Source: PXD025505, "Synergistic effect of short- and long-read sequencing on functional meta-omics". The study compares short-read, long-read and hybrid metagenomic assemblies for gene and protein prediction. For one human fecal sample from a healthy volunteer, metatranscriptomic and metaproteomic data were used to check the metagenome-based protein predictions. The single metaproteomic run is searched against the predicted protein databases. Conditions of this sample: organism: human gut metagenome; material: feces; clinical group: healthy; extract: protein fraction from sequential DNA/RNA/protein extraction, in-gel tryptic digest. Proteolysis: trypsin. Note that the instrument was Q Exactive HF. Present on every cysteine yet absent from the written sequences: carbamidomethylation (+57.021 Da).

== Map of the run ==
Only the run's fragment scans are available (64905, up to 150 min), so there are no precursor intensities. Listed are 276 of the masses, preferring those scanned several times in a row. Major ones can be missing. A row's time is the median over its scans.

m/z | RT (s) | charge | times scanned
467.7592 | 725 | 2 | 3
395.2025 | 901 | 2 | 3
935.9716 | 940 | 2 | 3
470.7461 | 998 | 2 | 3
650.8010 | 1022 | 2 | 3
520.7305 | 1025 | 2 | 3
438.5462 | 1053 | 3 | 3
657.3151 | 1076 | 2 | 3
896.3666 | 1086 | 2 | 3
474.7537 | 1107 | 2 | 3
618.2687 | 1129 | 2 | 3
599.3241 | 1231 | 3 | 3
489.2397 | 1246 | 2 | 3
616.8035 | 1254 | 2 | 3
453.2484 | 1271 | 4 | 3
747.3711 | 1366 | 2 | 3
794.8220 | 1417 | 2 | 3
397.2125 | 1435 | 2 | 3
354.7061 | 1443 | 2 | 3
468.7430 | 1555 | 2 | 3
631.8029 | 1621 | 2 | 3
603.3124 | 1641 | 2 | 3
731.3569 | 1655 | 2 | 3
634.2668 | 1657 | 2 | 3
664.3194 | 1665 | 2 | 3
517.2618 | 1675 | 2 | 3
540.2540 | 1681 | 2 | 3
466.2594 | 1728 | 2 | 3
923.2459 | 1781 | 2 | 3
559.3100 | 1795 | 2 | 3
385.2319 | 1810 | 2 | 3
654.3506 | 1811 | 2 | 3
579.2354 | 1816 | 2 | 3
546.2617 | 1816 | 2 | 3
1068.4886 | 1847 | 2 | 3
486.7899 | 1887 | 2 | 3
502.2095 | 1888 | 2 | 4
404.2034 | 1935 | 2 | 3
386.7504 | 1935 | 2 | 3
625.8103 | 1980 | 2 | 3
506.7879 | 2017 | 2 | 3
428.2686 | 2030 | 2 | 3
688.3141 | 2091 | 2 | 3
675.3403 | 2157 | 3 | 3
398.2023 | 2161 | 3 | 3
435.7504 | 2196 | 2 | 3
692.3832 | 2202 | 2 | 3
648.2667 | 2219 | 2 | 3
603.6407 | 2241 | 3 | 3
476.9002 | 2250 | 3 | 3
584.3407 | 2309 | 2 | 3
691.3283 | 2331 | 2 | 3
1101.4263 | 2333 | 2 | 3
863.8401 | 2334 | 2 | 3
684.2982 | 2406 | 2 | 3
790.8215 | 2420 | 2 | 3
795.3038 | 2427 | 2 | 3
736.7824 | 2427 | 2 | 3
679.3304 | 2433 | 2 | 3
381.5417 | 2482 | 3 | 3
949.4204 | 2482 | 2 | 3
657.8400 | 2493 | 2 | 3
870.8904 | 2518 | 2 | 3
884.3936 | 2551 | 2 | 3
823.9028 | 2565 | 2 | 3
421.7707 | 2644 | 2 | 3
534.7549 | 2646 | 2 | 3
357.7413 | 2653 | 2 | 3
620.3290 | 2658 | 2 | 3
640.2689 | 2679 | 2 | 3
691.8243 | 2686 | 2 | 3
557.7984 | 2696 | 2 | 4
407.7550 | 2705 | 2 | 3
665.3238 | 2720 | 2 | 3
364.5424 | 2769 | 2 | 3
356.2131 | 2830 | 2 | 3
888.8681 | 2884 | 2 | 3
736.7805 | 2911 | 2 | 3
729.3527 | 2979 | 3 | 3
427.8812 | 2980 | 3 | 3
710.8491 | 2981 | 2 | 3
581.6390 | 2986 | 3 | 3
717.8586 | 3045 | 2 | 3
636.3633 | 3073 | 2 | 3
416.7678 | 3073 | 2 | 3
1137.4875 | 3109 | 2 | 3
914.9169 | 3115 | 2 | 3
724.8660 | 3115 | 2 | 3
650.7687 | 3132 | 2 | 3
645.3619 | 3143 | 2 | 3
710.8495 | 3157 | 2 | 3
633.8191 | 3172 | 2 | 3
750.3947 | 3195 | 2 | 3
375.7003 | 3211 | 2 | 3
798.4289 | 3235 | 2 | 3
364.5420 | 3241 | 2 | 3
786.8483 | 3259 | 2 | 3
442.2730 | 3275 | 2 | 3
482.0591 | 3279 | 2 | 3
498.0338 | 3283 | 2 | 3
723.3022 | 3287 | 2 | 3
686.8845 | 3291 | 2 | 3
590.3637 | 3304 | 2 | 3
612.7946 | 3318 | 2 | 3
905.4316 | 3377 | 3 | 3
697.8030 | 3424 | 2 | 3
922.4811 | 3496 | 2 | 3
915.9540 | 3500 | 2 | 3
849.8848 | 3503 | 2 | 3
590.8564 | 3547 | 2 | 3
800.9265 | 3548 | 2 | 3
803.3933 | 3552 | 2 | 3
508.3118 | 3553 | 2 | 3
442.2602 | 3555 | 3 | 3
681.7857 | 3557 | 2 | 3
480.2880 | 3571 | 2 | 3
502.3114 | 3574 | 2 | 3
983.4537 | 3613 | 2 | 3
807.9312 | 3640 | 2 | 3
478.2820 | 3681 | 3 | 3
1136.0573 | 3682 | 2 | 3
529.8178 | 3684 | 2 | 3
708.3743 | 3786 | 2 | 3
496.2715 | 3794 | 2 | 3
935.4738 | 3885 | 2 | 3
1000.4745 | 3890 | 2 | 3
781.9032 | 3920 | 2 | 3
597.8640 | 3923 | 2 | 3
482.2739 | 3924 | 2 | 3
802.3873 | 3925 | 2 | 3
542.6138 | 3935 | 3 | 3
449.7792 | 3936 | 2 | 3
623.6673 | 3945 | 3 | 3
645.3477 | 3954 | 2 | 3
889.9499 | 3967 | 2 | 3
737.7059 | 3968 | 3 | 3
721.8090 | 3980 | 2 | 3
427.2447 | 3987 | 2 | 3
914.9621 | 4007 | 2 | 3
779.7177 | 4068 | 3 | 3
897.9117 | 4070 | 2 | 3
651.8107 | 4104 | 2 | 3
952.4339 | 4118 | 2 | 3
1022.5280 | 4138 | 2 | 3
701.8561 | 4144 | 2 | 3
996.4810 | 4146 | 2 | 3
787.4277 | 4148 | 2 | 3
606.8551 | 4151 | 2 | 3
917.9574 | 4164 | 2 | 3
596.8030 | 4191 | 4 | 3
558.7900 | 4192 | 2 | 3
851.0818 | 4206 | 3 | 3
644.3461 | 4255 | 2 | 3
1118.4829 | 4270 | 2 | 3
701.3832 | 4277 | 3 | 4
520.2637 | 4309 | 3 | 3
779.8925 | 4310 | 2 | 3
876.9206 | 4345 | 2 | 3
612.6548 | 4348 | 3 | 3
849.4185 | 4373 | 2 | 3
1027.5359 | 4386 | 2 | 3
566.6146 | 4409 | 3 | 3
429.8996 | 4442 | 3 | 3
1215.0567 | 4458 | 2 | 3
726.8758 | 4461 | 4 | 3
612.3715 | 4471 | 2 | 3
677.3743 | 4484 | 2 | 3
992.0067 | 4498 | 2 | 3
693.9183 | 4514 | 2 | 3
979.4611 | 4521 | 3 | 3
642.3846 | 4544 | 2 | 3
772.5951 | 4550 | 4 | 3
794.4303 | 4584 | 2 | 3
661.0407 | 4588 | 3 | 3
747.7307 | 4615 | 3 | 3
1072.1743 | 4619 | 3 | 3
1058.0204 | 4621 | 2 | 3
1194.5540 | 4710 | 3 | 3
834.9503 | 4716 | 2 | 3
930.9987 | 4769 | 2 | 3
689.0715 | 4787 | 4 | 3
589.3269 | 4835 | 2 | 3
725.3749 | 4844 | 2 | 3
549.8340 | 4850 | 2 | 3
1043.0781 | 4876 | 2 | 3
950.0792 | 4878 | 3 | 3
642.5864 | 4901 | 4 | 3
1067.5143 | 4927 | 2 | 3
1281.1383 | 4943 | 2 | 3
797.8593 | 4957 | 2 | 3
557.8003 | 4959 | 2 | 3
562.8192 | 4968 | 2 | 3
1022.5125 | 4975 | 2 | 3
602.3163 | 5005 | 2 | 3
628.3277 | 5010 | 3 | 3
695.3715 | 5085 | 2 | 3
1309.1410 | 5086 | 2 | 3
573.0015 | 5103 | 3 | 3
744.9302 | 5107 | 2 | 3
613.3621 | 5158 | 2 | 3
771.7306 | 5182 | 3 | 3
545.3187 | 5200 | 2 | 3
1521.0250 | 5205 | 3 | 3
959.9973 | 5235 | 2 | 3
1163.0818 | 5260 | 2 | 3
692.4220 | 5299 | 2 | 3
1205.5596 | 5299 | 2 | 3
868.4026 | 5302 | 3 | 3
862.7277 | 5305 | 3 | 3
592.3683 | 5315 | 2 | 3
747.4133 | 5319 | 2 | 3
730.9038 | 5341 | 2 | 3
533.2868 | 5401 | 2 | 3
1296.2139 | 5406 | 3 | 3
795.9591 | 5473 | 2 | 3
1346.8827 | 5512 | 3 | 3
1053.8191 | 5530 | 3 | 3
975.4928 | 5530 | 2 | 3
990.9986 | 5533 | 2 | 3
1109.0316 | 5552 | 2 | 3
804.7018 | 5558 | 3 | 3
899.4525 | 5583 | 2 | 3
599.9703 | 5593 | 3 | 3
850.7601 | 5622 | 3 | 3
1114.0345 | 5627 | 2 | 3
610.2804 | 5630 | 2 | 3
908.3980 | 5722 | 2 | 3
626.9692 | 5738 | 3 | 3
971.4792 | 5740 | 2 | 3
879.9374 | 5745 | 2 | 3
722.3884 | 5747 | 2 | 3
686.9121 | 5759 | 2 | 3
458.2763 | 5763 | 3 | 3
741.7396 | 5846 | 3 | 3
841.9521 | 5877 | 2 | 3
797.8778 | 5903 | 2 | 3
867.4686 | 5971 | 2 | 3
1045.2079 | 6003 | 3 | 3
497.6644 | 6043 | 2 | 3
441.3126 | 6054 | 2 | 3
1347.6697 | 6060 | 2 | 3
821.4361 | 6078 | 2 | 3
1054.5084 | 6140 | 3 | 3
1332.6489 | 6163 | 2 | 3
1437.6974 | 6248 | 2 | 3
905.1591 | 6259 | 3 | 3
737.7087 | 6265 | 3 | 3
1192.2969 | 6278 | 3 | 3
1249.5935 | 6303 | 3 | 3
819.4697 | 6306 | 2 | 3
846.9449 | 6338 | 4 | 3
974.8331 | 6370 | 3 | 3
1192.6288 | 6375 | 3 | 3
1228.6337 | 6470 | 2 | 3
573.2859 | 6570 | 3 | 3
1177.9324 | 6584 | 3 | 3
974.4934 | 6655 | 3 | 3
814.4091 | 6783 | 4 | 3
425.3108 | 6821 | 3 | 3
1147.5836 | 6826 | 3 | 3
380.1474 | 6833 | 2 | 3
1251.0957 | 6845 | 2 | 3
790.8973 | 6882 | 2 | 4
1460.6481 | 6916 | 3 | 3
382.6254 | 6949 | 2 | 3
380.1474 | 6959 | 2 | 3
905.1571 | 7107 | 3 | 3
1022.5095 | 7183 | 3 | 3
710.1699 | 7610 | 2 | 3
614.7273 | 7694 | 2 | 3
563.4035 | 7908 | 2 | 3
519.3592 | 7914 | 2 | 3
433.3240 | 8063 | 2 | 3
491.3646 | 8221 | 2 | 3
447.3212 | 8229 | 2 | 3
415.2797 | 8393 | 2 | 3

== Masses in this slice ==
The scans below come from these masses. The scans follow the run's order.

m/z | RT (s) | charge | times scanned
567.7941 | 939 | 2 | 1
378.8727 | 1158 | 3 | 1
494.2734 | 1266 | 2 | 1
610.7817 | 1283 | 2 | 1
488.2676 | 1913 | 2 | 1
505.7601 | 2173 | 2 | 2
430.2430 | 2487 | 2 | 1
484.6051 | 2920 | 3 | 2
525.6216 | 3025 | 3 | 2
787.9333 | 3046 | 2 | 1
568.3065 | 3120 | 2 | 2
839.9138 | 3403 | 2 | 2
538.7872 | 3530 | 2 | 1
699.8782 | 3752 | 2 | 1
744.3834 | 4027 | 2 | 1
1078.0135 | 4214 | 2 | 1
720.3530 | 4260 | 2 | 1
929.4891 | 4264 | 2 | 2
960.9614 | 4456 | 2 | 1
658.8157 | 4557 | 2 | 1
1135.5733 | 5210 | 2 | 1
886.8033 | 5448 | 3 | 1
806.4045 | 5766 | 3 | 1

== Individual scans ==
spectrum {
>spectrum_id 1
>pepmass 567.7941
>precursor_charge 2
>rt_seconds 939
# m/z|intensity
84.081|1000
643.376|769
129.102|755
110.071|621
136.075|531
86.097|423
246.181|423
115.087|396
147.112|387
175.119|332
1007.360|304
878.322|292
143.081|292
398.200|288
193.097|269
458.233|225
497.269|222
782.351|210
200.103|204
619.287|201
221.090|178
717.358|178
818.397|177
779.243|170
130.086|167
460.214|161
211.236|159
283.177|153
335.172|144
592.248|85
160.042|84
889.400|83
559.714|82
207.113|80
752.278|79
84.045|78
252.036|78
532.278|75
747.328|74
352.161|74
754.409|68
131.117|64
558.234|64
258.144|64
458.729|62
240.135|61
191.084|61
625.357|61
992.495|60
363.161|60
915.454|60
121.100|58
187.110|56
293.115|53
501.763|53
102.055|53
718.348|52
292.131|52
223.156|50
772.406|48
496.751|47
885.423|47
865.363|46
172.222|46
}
Suggested sequence: AAGYEPGKDVK
Posterior probability: 0.99
Alternatives: nothing close
Peaks accounted for: 84.081: imm. K-NH3; 643.376: y6; 129.102: y1-H2O; 136.075: imm. Y; 246.181: y2; 115.087: a2; 147.112: y1; 143.081: b2; 398.200: internal-PGKD; 497.269: internal-PGKDV; 200.103: b3; 130.086: y1-NH3; 283.177: internal-PGK; 335.172: a4; 889.400: b9; 84.045: imm. E-H2O; 532.278: y10²⁺; 754.409: y7-H2O; 625.357: y6-H2O; 992.495: y9; 363.161: b4; 102.055: imm. E; 292.131: internal-AGY; 772.406: y7; 496.751: y9²⁺

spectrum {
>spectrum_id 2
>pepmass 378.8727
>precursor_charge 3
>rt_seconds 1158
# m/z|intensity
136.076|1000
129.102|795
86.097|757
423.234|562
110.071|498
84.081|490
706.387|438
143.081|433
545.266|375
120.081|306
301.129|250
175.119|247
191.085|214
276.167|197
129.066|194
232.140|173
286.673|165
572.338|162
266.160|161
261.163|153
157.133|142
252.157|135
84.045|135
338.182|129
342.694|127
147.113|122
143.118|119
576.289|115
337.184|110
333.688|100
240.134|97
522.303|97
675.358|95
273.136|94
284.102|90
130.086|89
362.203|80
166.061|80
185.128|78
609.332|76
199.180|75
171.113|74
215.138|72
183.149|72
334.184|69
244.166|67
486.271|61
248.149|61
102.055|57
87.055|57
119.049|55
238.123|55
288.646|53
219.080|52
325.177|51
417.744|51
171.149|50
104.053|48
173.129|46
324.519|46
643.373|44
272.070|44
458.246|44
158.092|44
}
Suggested sequence: YHKPSVFTR
Posterior probability: 0.99
Alternatives: nothing close
Peaks accounted for: 136.076: imm. Y; 423.234: y3; 110.071: imm. H; 84.081: imm. K-NH3; 706.387: y6; 120.081: imm. F; 301.129: b2; 175.119: y1; 276.167: y2; 522.303: y4; 273.136: a2; 609.332: y5; 486.271: y8²⁺; 417.744: y7²⁺; 324.519: y8³⁺; 158.092: y1-NH3

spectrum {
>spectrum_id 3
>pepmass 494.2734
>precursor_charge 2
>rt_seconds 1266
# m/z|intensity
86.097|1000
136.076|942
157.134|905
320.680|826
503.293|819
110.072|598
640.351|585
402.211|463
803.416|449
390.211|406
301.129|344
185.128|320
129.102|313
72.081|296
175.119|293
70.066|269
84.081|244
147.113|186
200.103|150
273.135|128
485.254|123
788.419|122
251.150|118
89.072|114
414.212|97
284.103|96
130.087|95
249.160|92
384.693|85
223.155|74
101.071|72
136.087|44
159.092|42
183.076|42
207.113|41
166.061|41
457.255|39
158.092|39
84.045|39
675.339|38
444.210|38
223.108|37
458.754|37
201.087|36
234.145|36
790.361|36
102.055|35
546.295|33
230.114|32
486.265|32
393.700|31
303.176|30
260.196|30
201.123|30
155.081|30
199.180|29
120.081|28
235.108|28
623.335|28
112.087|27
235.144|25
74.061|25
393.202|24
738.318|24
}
Suggested sequence: AIYHLSQR
Posterior probability: 0.98
Alternatives: nothing close
Peaks accounted for: 86.097: imm. L/I; 136.076: imm. Y; 157.134: a2; 320.680: y5²⁺; 503.293: y4; 110.072: imm. H; 640.351: y5; 402.211: y6²⁺; 803.416: y6; 390.211: y3; 301.129: internal-YH; 185.128: b2; 175.119: y1; 273.135: internal-YH-CO; 485.254: b4; 251.150: internal-HL; 414.212: internal-IYH; 223.155: internal-HL-CO; 101.071: imm. Q; 457.255: a4; 158.092: y1-NH3; 84.045: imm. Q-NH3; 458.754: y7²⁺; 486.265: y4-NH3; 393.700: y6-NH3²⁺; 303.176: y2; 201.123: internal-LS; 112.087: imm. R-NH3; 393.202: y6-H2O²⁺

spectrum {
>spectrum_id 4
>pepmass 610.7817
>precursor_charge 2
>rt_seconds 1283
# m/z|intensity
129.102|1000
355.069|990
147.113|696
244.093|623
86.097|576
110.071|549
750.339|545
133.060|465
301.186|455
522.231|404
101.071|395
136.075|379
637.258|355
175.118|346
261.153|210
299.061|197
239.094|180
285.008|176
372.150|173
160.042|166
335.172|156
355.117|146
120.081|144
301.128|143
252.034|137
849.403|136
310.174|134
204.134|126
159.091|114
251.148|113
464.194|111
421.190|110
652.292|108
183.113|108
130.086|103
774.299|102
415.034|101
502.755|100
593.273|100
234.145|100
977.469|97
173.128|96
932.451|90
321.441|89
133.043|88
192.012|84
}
Suggested sequence: DQQVIDTCNK
Posterior probability: 0.99
Alternatives: nothing close
Peaks accounted for: 129.102: y1-H2O; 147.113: y1; 244.093: b2; 86.097: imm. L/I; 750.339: y6; 522.231: y4; 101.071: imm. Q; 637.258: y5; 261.153: y2; 372.150: b3; 849.403: y7; 421.190: y3; 130.086: y1-NH3; 977.469: y8; 133.043: imm. C(cam)

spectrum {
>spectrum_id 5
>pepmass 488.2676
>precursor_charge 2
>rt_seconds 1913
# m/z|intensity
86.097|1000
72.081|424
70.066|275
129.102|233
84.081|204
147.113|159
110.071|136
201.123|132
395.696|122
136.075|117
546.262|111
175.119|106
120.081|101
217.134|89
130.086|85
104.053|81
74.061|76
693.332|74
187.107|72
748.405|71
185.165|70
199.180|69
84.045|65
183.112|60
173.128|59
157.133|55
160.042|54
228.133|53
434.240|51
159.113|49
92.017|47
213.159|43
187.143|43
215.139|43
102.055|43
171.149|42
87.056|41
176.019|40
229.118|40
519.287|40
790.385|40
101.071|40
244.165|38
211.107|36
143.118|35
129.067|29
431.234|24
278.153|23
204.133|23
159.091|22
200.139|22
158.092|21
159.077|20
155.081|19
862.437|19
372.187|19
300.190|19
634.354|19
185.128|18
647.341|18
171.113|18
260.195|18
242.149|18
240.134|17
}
Suggested sequence: LNNSIGVMK
Posterior probability: 0.99
Alternatives: nothing close
Peaks accounted for: 86.097: imm. L/I; 72.081: imm. V; 129.102: y1-H2O; 84.081: imm. K-NH3; 147.113: y1; 130.086: y1-NH3; 104.053: imm. M; 748.405: y7; 228.133: b2; 434.240: y4; 87.056: imm. N; 211.107: b2-NH3; 278.153: y2; 200.139: a2; 862.437: y8; 372.187: internal-NSIG; 634.354: y6
Probable co-eluting peptide: VSPFDANAR (2+, m/z 488.75): 175.119: y1; 187.107: b2; 431.234: y4; 546.262: y5; 693.332: y6; 790.385: y7

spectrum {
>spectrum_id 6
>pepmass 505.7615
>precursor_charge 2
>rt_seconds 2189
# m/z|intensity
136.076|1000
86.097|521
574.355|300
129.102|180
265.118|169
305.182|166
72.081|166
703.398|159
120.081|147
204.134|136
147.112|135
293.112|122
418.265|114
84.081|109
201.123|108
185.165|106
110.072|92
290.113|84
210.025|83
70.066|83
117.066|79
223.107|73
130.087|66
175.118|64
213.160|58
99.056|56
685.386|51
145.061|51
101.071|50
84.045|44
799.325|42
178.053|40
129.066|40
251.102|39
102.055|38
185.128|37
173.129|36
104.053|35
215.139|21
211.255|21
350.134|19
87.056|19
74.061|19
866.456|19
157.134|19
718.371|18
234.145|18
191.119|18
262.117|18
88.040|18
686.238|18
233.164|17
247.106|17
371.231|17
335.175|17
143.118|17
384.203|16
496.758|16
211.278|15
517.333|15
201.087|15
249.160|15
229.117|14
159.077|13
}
Suggested sequence: GSYEGVLTGK
Posterior probability: 0.99
Alternatives: nothing close
Peaks accounted for: 136.076: imm. Y; 86.097: imm. L/I; 574.355: y6; 129.102: y1-H2O; 265.118: internal-YE-CO; 305.182: y3; 72.081: imm. V; 703.398: y7; 204.134: y2; 147.112: y1; 293.112: internal-YE; 418.265: y4; 84.081: imm. K-NH3; 185.165: internal-VL-CO; 290.113: b3-H2O; 117.066: a2; 223.107: internal-SY-CO; 130.087: y1-NH3; 213.160: internal-VL; 685.386: y7-H2O; 145.061: b2; 84.045: imm. E-H2O; 251.102: internal-SY; 102.055: imm. E; 215.139: internal-LT; 350.134: internal-YEG; 74.061: imm. T; 866.456: y8; 371.231: internal-GVLT; 496.758: parent-H2O²⁺; 517.333: y5; 159.077: internal-TG

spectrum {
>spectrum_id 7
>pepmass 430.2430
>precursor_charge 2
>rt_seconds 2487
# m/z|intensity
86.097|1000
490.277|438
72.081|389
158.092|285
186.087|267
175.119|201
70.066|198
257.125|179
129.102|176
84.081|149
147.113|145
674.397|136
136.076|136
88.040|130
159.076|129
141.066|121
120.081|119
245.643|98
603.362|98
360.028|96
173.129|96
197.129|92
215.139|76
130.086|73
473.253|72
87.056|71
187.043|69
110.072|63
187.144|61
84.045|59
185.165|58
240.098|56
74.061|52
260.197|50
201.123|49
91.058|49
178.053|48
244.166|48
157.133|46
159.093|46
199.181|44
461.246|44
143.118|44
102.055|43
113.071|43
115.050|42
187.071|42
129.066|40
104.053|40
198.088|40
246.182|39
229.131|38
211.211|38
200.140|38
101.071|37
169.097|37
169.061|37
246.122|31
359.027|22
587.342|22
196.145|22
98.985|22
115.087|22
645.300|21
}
Suggested sequence: NAALPAFR
Posterior probability: 0.90
Alternatives: nothing close
Peaks accounted for: 86.097: imm. L/I; 490.277: y4; 158.092: a2; 186.087: b2; 175.119: y1; 70.066: imm. P; 257.125: b3; 674.397: y6; 120.081: imm. F; 245.643: y4²⁺; 603.362: y5; 473.253: y4-NH3; 87.056: a1; 240.098: b3-NH3; 229.131: a3; 169.097: internal-PA; 169.061: b2-NH3

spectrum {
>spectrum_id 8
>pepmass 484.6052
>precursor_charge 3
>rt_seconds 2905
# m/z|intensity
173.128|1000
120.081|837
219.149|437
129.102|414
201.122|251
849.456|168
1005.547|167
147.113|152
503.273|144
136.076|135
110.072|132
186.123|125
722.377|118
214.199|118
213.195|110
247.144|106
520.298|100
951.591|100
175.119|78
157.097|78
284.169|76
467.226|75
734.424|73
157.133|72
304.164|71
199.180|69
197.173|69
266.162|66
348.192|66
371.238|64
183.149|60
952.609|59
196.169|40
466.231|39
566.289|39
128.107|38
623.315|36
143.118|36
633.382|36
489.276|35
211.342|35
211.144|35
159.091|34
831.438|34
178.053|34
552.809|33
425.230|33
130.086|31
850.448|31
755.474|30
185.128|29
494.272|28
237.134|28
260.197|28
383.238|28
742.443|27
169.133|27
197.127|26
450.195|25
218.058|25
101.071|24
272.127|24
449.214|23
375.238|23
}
Suggested sequence: SLFVGVDTIHVHK
Posterior probability: 0.99
Alternatives: nothing close
Peaks accounted for: 173.128: a2; 120.081: imm. F; 219.149: internal-FV-CO; 129.102: y1-H2O; 201.122: b2; 849.456: y7; 1005.547: y9; 147.113: y1; 503.273: y9²⁺; 110.072: imm. H; 247.144: internal-FV; 520.298: y4; 157.097: internal-VG; 284.169: y2; 467.226: internal-DTIH; 734.424: y6; 304.164: internal-FVG; 266.162: y2-H2O; 348.192: b3; 633.382: y5; 831.438: y7-H2O; 552.809: y10²⁺; 425.230: y7²⁺; 130.086: y1-NH3; 494.272: y9-H2O²⁺; 237.134: internal-HV; 383.238: y3

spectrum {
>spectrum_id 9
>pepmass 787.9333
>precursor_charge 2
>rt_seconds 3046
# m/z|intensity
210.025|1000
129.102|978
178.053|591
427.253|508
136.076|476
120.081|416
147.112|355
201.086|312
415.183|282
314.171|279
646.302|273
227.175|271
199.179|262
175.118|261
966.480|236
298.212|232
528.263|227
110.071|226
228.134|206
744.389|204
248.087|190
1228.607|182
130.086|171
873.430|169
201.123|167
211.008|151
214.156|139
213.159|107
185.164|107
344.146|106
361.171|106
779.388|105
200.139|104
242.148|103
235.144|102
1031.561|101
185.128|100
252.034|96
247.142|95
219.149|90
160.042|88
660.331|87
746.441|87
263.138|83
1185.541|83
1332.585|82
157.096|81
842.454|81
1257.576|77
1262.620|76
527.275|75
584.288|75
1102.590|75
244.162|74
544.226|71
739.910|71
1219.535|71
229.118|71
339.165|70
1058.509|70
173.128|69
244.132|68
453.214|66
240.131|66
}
Suggested sequence: KALCAGIDTLANTVK
Posterior probability: 0.90
Alternatives: nothing close
Peaks accounted for: 129.102: y1-H2O; 147.112: y1; 1228.607: b12; 130.086: y1-NH3; 200.139: b2; 1031.561: y10; 746.441: y7; 1262.620: y12; 584.288: b6-NH3; 1102.590: y11

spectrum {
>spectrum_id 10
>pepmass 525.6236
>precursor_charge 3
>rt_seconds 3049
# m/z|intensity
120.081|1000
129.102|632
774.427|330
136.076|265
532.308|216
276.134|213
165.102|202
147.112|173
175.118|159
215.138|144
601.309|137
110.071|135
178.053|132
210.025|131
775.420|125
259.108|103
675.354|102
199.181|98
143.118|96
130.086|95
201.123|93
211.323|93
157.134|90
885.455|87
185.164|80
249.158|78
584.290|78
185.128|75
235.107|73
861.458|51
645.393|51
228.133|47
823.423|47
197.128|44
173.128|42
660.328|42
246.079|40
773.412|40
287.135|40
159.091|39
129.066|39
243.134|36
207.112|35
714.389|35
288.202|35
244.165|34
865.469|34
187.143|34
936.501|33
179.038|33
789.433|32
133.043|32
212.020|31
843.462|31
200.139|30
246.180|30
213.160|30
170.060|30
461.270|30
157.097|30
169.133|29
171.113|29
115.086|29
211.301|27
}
Suggested sequence: KALCAGIDTLANTVK
Posterior probability: 0.90
Alternatives: nothing close
Peaks accounted for: 129.102: y1-H2O; 532.308: y5; 147.112: y1; 601.309: b6; 130.086: y1-NH3; 584.290: b6-NH3; 861.458: y8; 645.393: y6; 714.389: b7; 133.043: imm. C(cam); 843.462: y8-H2O; 200.139: b2; 246.180: y2; 461.270: y4

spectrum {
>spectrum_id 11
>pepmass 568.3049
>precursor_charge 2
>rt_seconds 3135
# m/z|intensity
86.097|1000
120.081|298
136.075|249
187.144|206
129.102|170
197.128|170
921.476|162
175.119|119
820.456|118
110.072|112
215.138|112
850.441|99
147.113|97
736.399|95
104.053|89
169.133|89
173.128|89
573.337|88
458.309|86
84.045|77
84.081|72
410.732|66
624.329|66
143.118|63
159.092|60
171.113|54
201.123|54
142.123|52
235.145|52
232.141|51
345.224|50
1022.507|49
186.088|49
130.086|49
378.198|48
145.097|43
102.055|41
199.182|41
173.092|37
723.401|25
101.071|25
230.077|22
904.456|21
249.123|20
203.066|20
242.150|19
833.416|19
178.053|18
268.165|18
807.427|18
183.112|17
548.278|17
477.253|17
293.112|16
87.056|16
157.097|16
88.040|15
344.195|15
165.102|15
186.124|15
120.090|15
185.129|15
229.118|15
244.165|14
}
Suggested sequence: LTANYDIIGR
Posterior probability: 0.90
Alternatives: nothing close
Peaks accounted for: 86.097: imm. L/I; 136.075: imm. Y; 187.144: a2; 197.128: b2-H2O; 921.476: y8; 175.119: y1; 215.138: b2; 850.441: y7; 736.399: y6; 573.337: y5; 458.309: y4; 143.118: internal-IG-CO; 171.113: internal-IG; 201.123: internal-DI-CO; 232.141: y2; 345.224: y3; 186.088: internal-AN; 145.097: internal-TA-CO; 173.092: internal-TA; 904.456: y8-NH3; 833.416: y7-NH3; 268.165: b3-H2O; 87.056: imm. N; 88.040: imm. D; 229.118: internal-DI

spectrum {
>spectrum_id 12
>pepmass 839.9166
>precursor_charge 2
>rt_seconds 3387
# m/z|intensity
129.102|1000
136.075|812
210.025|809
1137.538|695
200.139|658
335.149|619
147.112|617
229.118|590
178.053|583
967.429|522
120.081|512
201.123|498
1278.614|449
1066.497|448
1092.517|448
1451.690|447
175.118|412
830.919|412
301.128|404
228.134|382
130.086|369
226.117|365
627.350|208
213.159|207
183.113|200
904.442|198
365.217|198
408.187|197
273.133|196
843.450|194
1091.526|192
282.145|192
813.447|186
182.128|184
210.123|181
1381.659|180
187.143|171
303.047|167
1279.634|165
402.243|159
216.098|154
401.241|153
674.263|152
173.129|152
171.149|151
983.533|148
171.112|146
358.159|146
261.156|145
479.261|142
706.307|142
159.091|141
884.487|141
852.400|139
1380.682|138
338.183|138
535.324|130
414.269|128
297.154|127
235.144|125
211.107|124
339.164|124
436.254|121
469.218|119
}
Suggested sequence: QVAGSVAVDDSDVAAFK
Posterior probability: 0.99
Alternatives: nothing close
Peaks accounted for: 129.102: y1-H2O; 1137.538: y11; 200.139: a2; 147.112: y1; 967.429: y9; 120.081: imm. F; 1066.497: y10; 1451.690: y15; 830.919: parent-H2O²⁺; 228.134: b2; 130.086: y1-NH3; 365.217: y3; 282.145: b3-NH3; 210.123: b2-H2O; 216.098: internal-AGS; 852.400: y8; 1380.682: y14; 338.183: b4-H2O; 535.324: y5; 211.107: b2-NH3; 339.164: b4-NH3; 436.254: y4

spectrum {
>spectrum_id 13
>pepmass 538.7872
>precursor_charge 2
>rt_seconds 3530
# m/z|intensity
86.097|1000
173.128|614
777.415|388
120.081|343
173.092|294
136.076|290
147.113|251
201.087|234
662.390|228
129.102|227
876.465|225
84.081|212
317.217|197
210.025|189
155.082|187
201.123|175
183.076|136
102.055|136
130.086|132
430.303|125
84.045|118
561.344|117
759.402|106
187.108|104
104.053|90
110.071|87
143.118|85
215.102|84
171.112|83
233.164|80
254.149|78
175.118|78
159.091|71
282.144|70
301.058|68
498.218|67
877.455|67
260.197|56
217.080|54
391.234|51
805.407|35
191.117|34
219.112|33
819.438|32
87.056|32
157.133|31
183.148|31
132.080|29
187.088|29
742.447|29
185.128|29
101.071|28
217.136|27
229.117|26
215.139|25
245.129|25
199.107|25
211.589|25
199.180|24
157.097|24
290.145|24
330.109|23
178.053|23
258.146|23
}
Suggested sequence: EAVDTMLGLK
Posterior probability: 0.99
Alternatives: nothing close
Peaks accounted for: 86.097: imm. L/I; 777.415: y7; 173.092: a2; 147.113: y1; 201.087: b2; 662.390: y6; 129.102: y1-H2O; 84.081: imm. K-NH3; 317.217: y3; 183.076: b2-H2O; 102.055: a1; 130.086: y1-NH3; 430.303: y4; 84.045: imm. E-H2O; 561.344: y5; 759.402: y7-H2O; 187.108: internal-VD-CO; 104.053: imm. M; 143.118: internal-AV-CO; 215.102: internal-VD; 171.112: internal-AV; 282.144: b3-H2O; 498.218: b5-H2O; 260.197: y2; 217.080: internal-DT

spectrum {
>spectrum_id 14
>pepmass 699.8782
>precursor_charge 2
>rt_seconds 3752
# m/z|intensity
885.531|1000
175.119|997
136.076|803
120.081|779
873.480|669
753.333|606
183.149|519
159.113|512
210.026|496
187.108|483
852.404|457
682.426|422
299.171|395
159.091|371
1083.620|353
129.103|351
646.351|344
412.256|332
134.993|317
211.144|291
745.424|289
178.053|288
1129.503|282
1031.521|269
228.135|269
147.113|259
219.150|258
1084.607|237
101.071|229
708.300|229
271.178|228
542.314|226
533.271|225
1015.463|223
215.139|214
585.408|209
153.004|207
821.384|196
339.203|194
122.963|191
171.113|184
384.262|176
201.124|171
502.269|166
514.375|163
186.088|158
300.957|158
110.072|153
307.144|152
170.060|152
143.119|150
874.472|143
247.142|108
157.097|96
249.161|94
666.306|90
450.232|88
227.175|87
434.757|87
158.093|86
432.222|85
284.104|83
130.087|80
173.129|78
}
Suggested sequence: SVEPLGAVITGAER
Posterior probability: 0.90
Alternatives: nothing close
Peaks accounted for: 175.119: y1; 873.480: y9; 159.113: a2; 187.108: b2; 1083.620: y11; 646.351: y6; 745.424: y7; 228.135: internal-GAV; 542.314: y11²⁺; 533.271: y5; 339.203: internal-PLGA; 158.093: y1-NH3; 432.222: y4

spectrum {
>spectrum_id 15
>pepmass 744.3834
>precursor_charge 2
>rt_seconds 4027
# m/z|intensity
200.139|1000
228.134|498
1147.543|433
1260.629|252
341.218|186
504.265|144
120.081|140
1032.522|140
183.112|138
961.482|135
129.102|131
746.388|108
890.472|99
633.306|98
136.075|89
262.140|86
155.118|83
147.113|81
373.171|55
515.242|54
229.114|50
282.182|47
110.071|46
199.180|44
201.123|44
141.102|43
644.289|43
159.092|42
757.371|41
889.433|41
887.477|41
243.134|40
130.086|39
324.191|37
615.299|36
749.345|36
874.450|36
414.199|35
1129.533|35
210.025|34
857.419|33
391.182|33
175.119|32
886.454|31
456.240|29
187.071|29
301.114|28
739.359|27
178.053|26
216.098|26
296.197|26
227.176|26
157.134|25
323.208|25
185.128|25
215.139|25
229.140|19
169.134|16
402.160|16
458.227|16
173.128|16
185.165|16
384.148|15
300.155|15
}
Suggested sequence: NLIDASQLELEDK
Posterior probability: 0.99
Alternatives: nothing close
Peaks accounted for: 200.139: a2; 228.134: b2; 1147.543: y10; 1260.629: y11; 341.218: b3; 504.265: y4; 1032.522: y9; 961.482: y8; 129.102: y1-H2O; 746.388: y6; 633.306: y5; 262.140: y2; 147.113: y1; 373.171: y3-H2O; 199.180: internal-LI-CO; 243.134: internal-LE; 130.086: y1-NH3; 324.191: b3-NH3; 615.299: y5-H2O; 874.450: y7; 1129.533: y10-H2O; 857.419: y7-NH3; 391.182: y3; 456.240: b4; 187.071: internal-DA; 216.098: internal-SQ; 227.176: internal-LI; 323.208: b3-H2O; 215.139: internal-LE-CO; 402.160: internal-DASQ; 458.227: internal-SQLE; 300.155: internal-IDA

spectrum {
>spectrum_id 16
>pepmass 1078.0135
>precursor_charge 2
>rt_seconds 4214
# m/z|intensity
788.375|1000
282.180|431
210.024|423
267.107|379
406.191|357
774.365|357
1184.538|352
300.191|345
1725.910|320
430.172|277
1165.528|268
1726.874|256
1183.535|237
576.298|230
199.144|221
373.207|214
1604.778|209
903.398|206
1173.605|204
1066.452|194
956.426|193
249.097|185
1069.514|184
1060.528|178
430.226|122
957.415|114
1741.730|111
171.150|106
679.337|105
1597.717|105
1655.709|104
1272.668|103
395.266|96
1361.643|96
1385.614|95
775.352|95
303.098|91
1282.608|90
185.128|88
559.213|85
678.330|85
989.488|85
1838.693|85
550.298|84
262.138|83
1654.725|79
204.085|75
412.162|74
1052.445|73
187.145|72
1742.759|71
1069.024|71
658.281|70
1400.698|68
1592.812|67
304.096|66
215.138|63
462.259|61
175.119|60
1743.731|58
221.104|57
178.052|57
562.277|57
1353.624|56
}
Suggested sequence: VVTISGPDGYIYDPDGVSGDK with an M+1 precursor
Posterior probability: 0.99
Alternatives: nothing close
Peaks accounted for: 282.180: b3-H2O; 406.191: y4; 774.365: y8; 300.191: b3; 1165.528: y11; 199.144: b2; 1741.730: y17; 171.150: a2; 1597.717: y15; 395.266: b4-H2O; 1385.614: y13; 989.488: b10; 262.138: y2; 1654.725: y16; 1052.445: y10; 562.277: y6

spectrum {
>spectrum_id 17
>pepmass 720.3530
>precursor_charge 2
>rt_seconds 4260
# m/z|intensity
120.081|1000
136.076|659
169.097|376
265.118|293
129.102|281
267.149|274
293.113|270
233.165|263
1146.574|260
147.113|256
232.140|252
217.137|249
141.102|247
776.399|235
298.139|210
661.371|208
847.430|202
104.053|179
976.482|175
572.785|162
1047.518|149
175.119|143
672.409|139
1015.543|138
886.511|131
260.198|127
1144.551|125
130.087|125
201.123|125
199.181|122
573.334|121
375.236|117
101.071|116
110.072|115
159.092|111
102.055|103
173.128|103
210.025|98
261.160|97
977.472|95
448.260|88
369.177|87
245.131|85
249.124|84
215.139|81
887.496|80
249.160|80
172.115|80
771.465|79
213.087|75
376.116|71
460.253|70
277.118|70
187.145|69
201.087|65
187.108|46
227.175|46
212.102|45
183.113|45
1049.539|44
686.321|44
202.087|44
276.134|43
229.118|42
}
Suggested sequence: YEMEDVVLIDGR with an M+1 precursor
Posterior probability: 0.99
Alternatives: nothing close
Peaks accounted for: 136.076: imm. Y; 265.118: a2; 293.113: b2; 1146.574: y10; 232.140: y2; 104.053: imm. M; 175.119: y1; 672.409: y6; 1015.543: y9; 886.511: y8; 573.334: y5; 102.055: imm. E; 771.465: y7; 376.116: internal-MED; 460.253: y4

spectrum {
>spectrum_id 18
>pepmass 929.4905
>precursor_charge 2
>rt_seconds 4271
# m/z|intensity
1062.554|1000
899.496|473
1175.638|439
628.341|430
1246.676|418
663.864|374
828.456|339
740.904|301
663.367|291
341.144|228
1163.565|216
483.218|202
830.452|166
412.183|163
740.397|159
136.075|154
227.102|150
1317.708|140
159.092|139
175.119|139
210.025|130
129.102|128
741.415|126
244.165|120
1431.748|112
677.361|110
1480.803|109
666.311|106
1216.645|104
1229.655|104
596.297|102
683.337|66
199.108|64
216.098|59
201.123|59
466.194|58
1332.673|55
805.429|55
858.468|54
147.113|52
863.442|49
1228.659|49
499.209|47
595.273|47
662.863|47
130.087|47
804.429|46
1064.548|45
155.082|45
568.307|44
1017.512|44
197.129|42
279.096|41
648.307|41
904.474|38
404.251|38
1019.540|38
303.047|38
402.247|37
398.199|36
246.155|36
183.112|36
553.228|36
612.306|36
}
Suggested sequence: LSPENAAIYASLPEGVAR
Posterior probability: 0.99
Alternatives: nothing close
Peaks accounted for: 1062.554: y10; 899.496: y9; 1175.638: y11; 628.341: y6; 1246.676: y12; 828.456: y8; 341.144: internal-PEN; 483.218: internal-PENAA; 412.183: internal-PENA; 136.075: imm. Y; 227.102: internal-PE; 1317.708: y13; 175.119: y1; 741.415: y7; 1431.748: y14; 666.311: b7-NH3; 1229.655: y12-NH3; 683.337: b7; 199.108: internal-PE-CO; 201.123: b2; 1228.659: y12-H2O; 595.273: b6-NH3; 402.247: y4; 246.155: y2; 183.112: b2-H2O; 612.306: b6

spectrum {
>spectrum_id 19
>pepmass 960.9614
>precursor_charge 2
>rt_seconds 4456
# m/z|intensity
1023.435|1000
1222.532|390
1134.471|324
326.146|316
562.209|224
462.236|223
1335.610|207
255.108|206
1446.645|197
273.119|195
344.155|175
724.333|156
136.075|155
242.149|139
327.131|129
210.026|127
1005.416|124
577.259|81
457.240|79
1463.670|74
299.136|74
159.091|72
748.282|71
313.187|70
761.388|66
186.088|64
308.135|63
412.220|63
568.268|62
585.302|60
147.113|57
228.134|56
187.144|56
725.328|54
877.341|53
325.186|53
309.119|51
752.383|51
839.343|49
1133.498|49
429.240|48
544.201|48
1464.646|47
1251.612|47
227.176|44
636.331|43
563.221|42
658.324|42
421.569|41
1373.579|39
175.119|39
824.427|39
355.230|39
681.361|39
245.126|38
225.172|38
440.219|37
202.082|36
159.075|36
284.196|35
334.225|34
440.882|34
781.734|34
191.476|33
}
Suggested sequence: ANSAIQLAQPSDFDWEK with an M+1 precursor
Posterior probability: 0.99
Alternatives: nothing close
Peaks accounted for: 1023.435: y8; 1222.532: y10; 1134.471: y9-NH3; 326.146: b4-H2O; 562.209: internal-PSDFD; 462.236: y3; 1335.610: y11; 255.108: b3-H2O; 1446.645: y12-NH3; 273.119: b3; 344.155: b4; 724.333: y5; 242.149: internal-IQ; 327.131: b4-NH3; 1005.416: y8-H2O; 577.259: y4; 457.240: b5; 1463.670: y12; 159.091: imm. W; 313.187: internal-AIQ; 186.088: b2; 568.268: b6-NH3; 585.302: b6; 147.113: y1; 752.383: b8-NH3; 839.343: y6; 1133.498: y9-H2O; 681.361: b7-NH3; 245.126: a3; 440.219: b5-NH3; 202.082: internal-NS; 159.075: internal-SA

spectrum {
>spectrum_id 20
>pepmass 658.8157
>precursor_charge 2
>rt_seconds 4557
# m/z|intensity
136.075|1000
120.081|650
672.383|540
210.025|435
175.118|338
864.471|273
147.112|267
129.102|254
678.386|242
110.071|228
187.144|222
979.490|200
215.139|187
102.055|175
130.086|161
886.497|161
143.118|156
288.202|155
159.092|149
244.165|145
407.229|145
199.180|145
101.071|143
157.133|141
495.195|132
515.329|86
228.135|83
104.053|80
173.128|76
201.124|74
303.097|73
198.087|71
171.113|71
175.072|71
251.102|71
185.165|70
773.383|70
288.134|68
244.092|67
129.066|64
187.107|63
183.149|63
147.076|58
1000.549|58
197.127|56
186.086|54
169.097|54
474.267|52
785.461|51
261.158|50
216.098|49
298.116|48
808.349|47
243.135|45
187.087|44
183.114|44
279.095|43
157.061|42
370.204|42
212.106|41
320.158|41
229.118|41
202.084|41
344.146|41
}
Suggested sequence: SSYDWYLNLR
Posterior probability: 0.99
Alternatives: nothing close
Peaks accounted for: 136.075: imm. Y; 175.118: y1; 864.471: y6; 678.386: y5; 979.490: y7; 288.202: y2; 159.092: imm. W; 515.329: y4; 175.072: b2; 147.076: a2; 157.061: b2-H2O

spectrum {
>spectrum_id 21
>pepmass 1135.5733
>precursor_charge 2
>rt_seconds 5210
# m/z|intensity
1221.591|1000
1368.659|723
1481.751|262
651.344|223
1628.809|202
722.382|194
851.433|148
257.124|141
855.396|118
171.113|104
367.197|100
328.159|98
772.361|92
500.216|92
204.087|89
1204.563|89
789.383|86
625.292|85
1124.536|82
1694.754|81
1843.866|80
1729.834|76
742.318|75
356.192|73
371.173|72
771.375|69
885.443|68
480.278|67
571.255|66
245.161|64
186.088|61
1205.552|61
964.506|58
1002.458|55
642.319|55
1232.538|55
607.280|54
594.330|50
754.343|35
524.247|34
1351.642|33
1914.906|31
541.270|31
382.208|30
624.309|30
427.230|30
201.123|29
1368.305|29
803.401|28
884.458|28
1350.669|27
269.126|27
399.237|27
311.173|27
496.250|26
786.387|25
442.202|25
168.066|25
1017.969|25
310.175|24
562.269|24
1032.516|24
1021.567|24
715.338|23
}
Suggested sequence: VAGQANTFIFPCIEAGNIGYK
Posterior probability: 0.99
Alternatives: nothing close
Peaks accounted for: 1221.591: y11; 1368.659: y12; 1481.751: y13; 651.344: y6; 1628.809: y14; 722.382: y7; 851.433: y8; 257.124: internal-AGQ; 171.113: b2; 367.197: y3; 328.159: internal-AGQA; 772.361: b8-NH3; 500.216: internal-PCIE; 1204.563: y11-NH3; 789.383: b8; 625.292: b7-NH3; 1124.536: y10; 356.192: b4; 371.173: internal-PCI; 771.375: b8-H2O; 885.443: b9-NH3; 480.278: y4; 571.255: internal-PCIEA; 186.088: internal-GQ; 964.506: y9; 642.319: b7; 594.330: y5; 524.247: b6-NH3; 1351.642: y12-NH3; 541.270: b6; 624.309: b7-H2O; 427.230: b5; 884.458: b9-H2O; 399.237: a5; 310.175: y2; 1032.516: b10-NH3

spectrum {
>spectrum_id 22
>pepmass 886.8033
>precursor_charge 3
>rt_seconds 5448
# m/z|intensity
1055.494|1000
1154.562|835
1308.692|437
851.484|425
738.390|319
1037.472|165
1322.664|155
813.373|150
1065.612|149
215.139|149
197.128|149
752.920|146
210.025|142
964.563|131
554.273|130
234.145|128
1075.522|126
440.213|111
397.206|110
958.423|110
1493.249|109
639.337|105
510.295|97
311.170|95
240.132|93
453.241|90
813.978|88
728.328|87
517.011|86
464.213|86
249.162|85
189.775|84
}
Suggested sequence: ELPAREEIDVPVNETLIVELYSK with an M+2 precursor
Posterior probability: 0.85
Alternatives: ELPAREEIDVPVN[Deamidated]ETLIVELYSK with an M+1 precursor - 0.05
Peaks accounted for (best match): 1308.692: y11; 851.484: y7; 738.390: y6; 1065.612: y9; 215.139: a2; 752.920: y13²⁺; 964.563: y8; 234.145: y2; 440.213: internal-PVNE; 397.206: y3; 639.337: y5; 510.295: y4; 311.170: y5-H2O²⁺

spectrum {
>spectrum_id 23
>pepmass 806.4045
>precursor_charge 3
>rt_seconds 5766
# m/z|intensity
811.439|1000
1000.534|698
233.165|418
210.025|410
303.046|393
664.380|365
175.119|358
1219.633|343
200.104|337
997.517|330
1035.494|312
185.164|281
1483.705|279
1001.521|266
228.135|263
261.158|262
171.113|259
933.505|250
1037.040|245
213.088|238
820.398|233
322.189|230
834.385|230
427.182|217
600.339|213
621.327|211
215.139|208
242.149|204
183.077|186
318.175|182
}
Suggested sequence: AQLDALHALPDNCWFVNYLR with an M+1 precursor
Posterior probability: 0.85
Alternatives: nothing close
Peaks accounted for: 811.439: y6; 664.380: y5; 175.119: y1; 200.104: b2; 997.517: y7; 1483.705: y11; 933.505: b9; 322.189: internal-ALH; 621.327: b12-H2O²⁺; 183.077: b2-NH3

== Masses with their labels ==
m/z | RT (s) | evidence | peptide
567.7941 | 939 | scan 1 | AAGYEPGKDVK
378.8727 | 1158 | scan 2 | YHKPSVFTR
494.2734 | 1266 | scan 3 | AIYHLSQR
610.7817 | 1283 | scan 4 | DQQVIDTCNK
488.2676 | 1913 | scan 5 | LNNSIGVMK
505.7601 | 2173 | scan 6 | GSYEGVLTGK
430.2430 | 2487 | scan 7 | NAALPAFR
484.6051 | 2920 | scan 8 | SLFVGVDTIHVHK
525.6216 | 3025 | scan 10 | KALCAGIDTLANTVK
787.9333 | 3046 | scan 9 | KALCAGIDTLANTVK
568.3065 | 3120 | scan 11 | LTANYDIIGR
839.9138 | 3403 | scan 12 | QVAGSVAVDDSDVAAFK
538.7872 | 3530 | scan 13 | EAVDTMLGLK
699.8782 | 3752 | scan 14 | SVEPLGAVITGAER
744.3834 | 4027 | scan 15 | NLIDASQLELEDK
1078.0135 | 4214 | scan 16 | VVTISGPDGYIYDPDGVSGDK with an M+1 precursor
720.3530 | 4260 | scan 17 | YEMEDVVLIDGR with an M+1 precursor
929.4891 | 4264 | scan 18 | LSPENAAIYASLPEGVAR
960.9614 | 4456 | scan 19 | ANSAIQLAQPSDFDWEK with an M+1 precursor
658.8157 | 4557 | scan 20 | SSYDWYLNLR
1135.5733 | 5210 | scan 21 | VAGQANTFIFPCIEAGNIGYK
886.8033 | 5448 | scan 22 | ELPAREEIDVPVNETLIVELYSK with an M+2 precursor
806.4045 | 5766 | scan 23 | AQLDALHALPDNCWFVNYLR with an M+1 precursor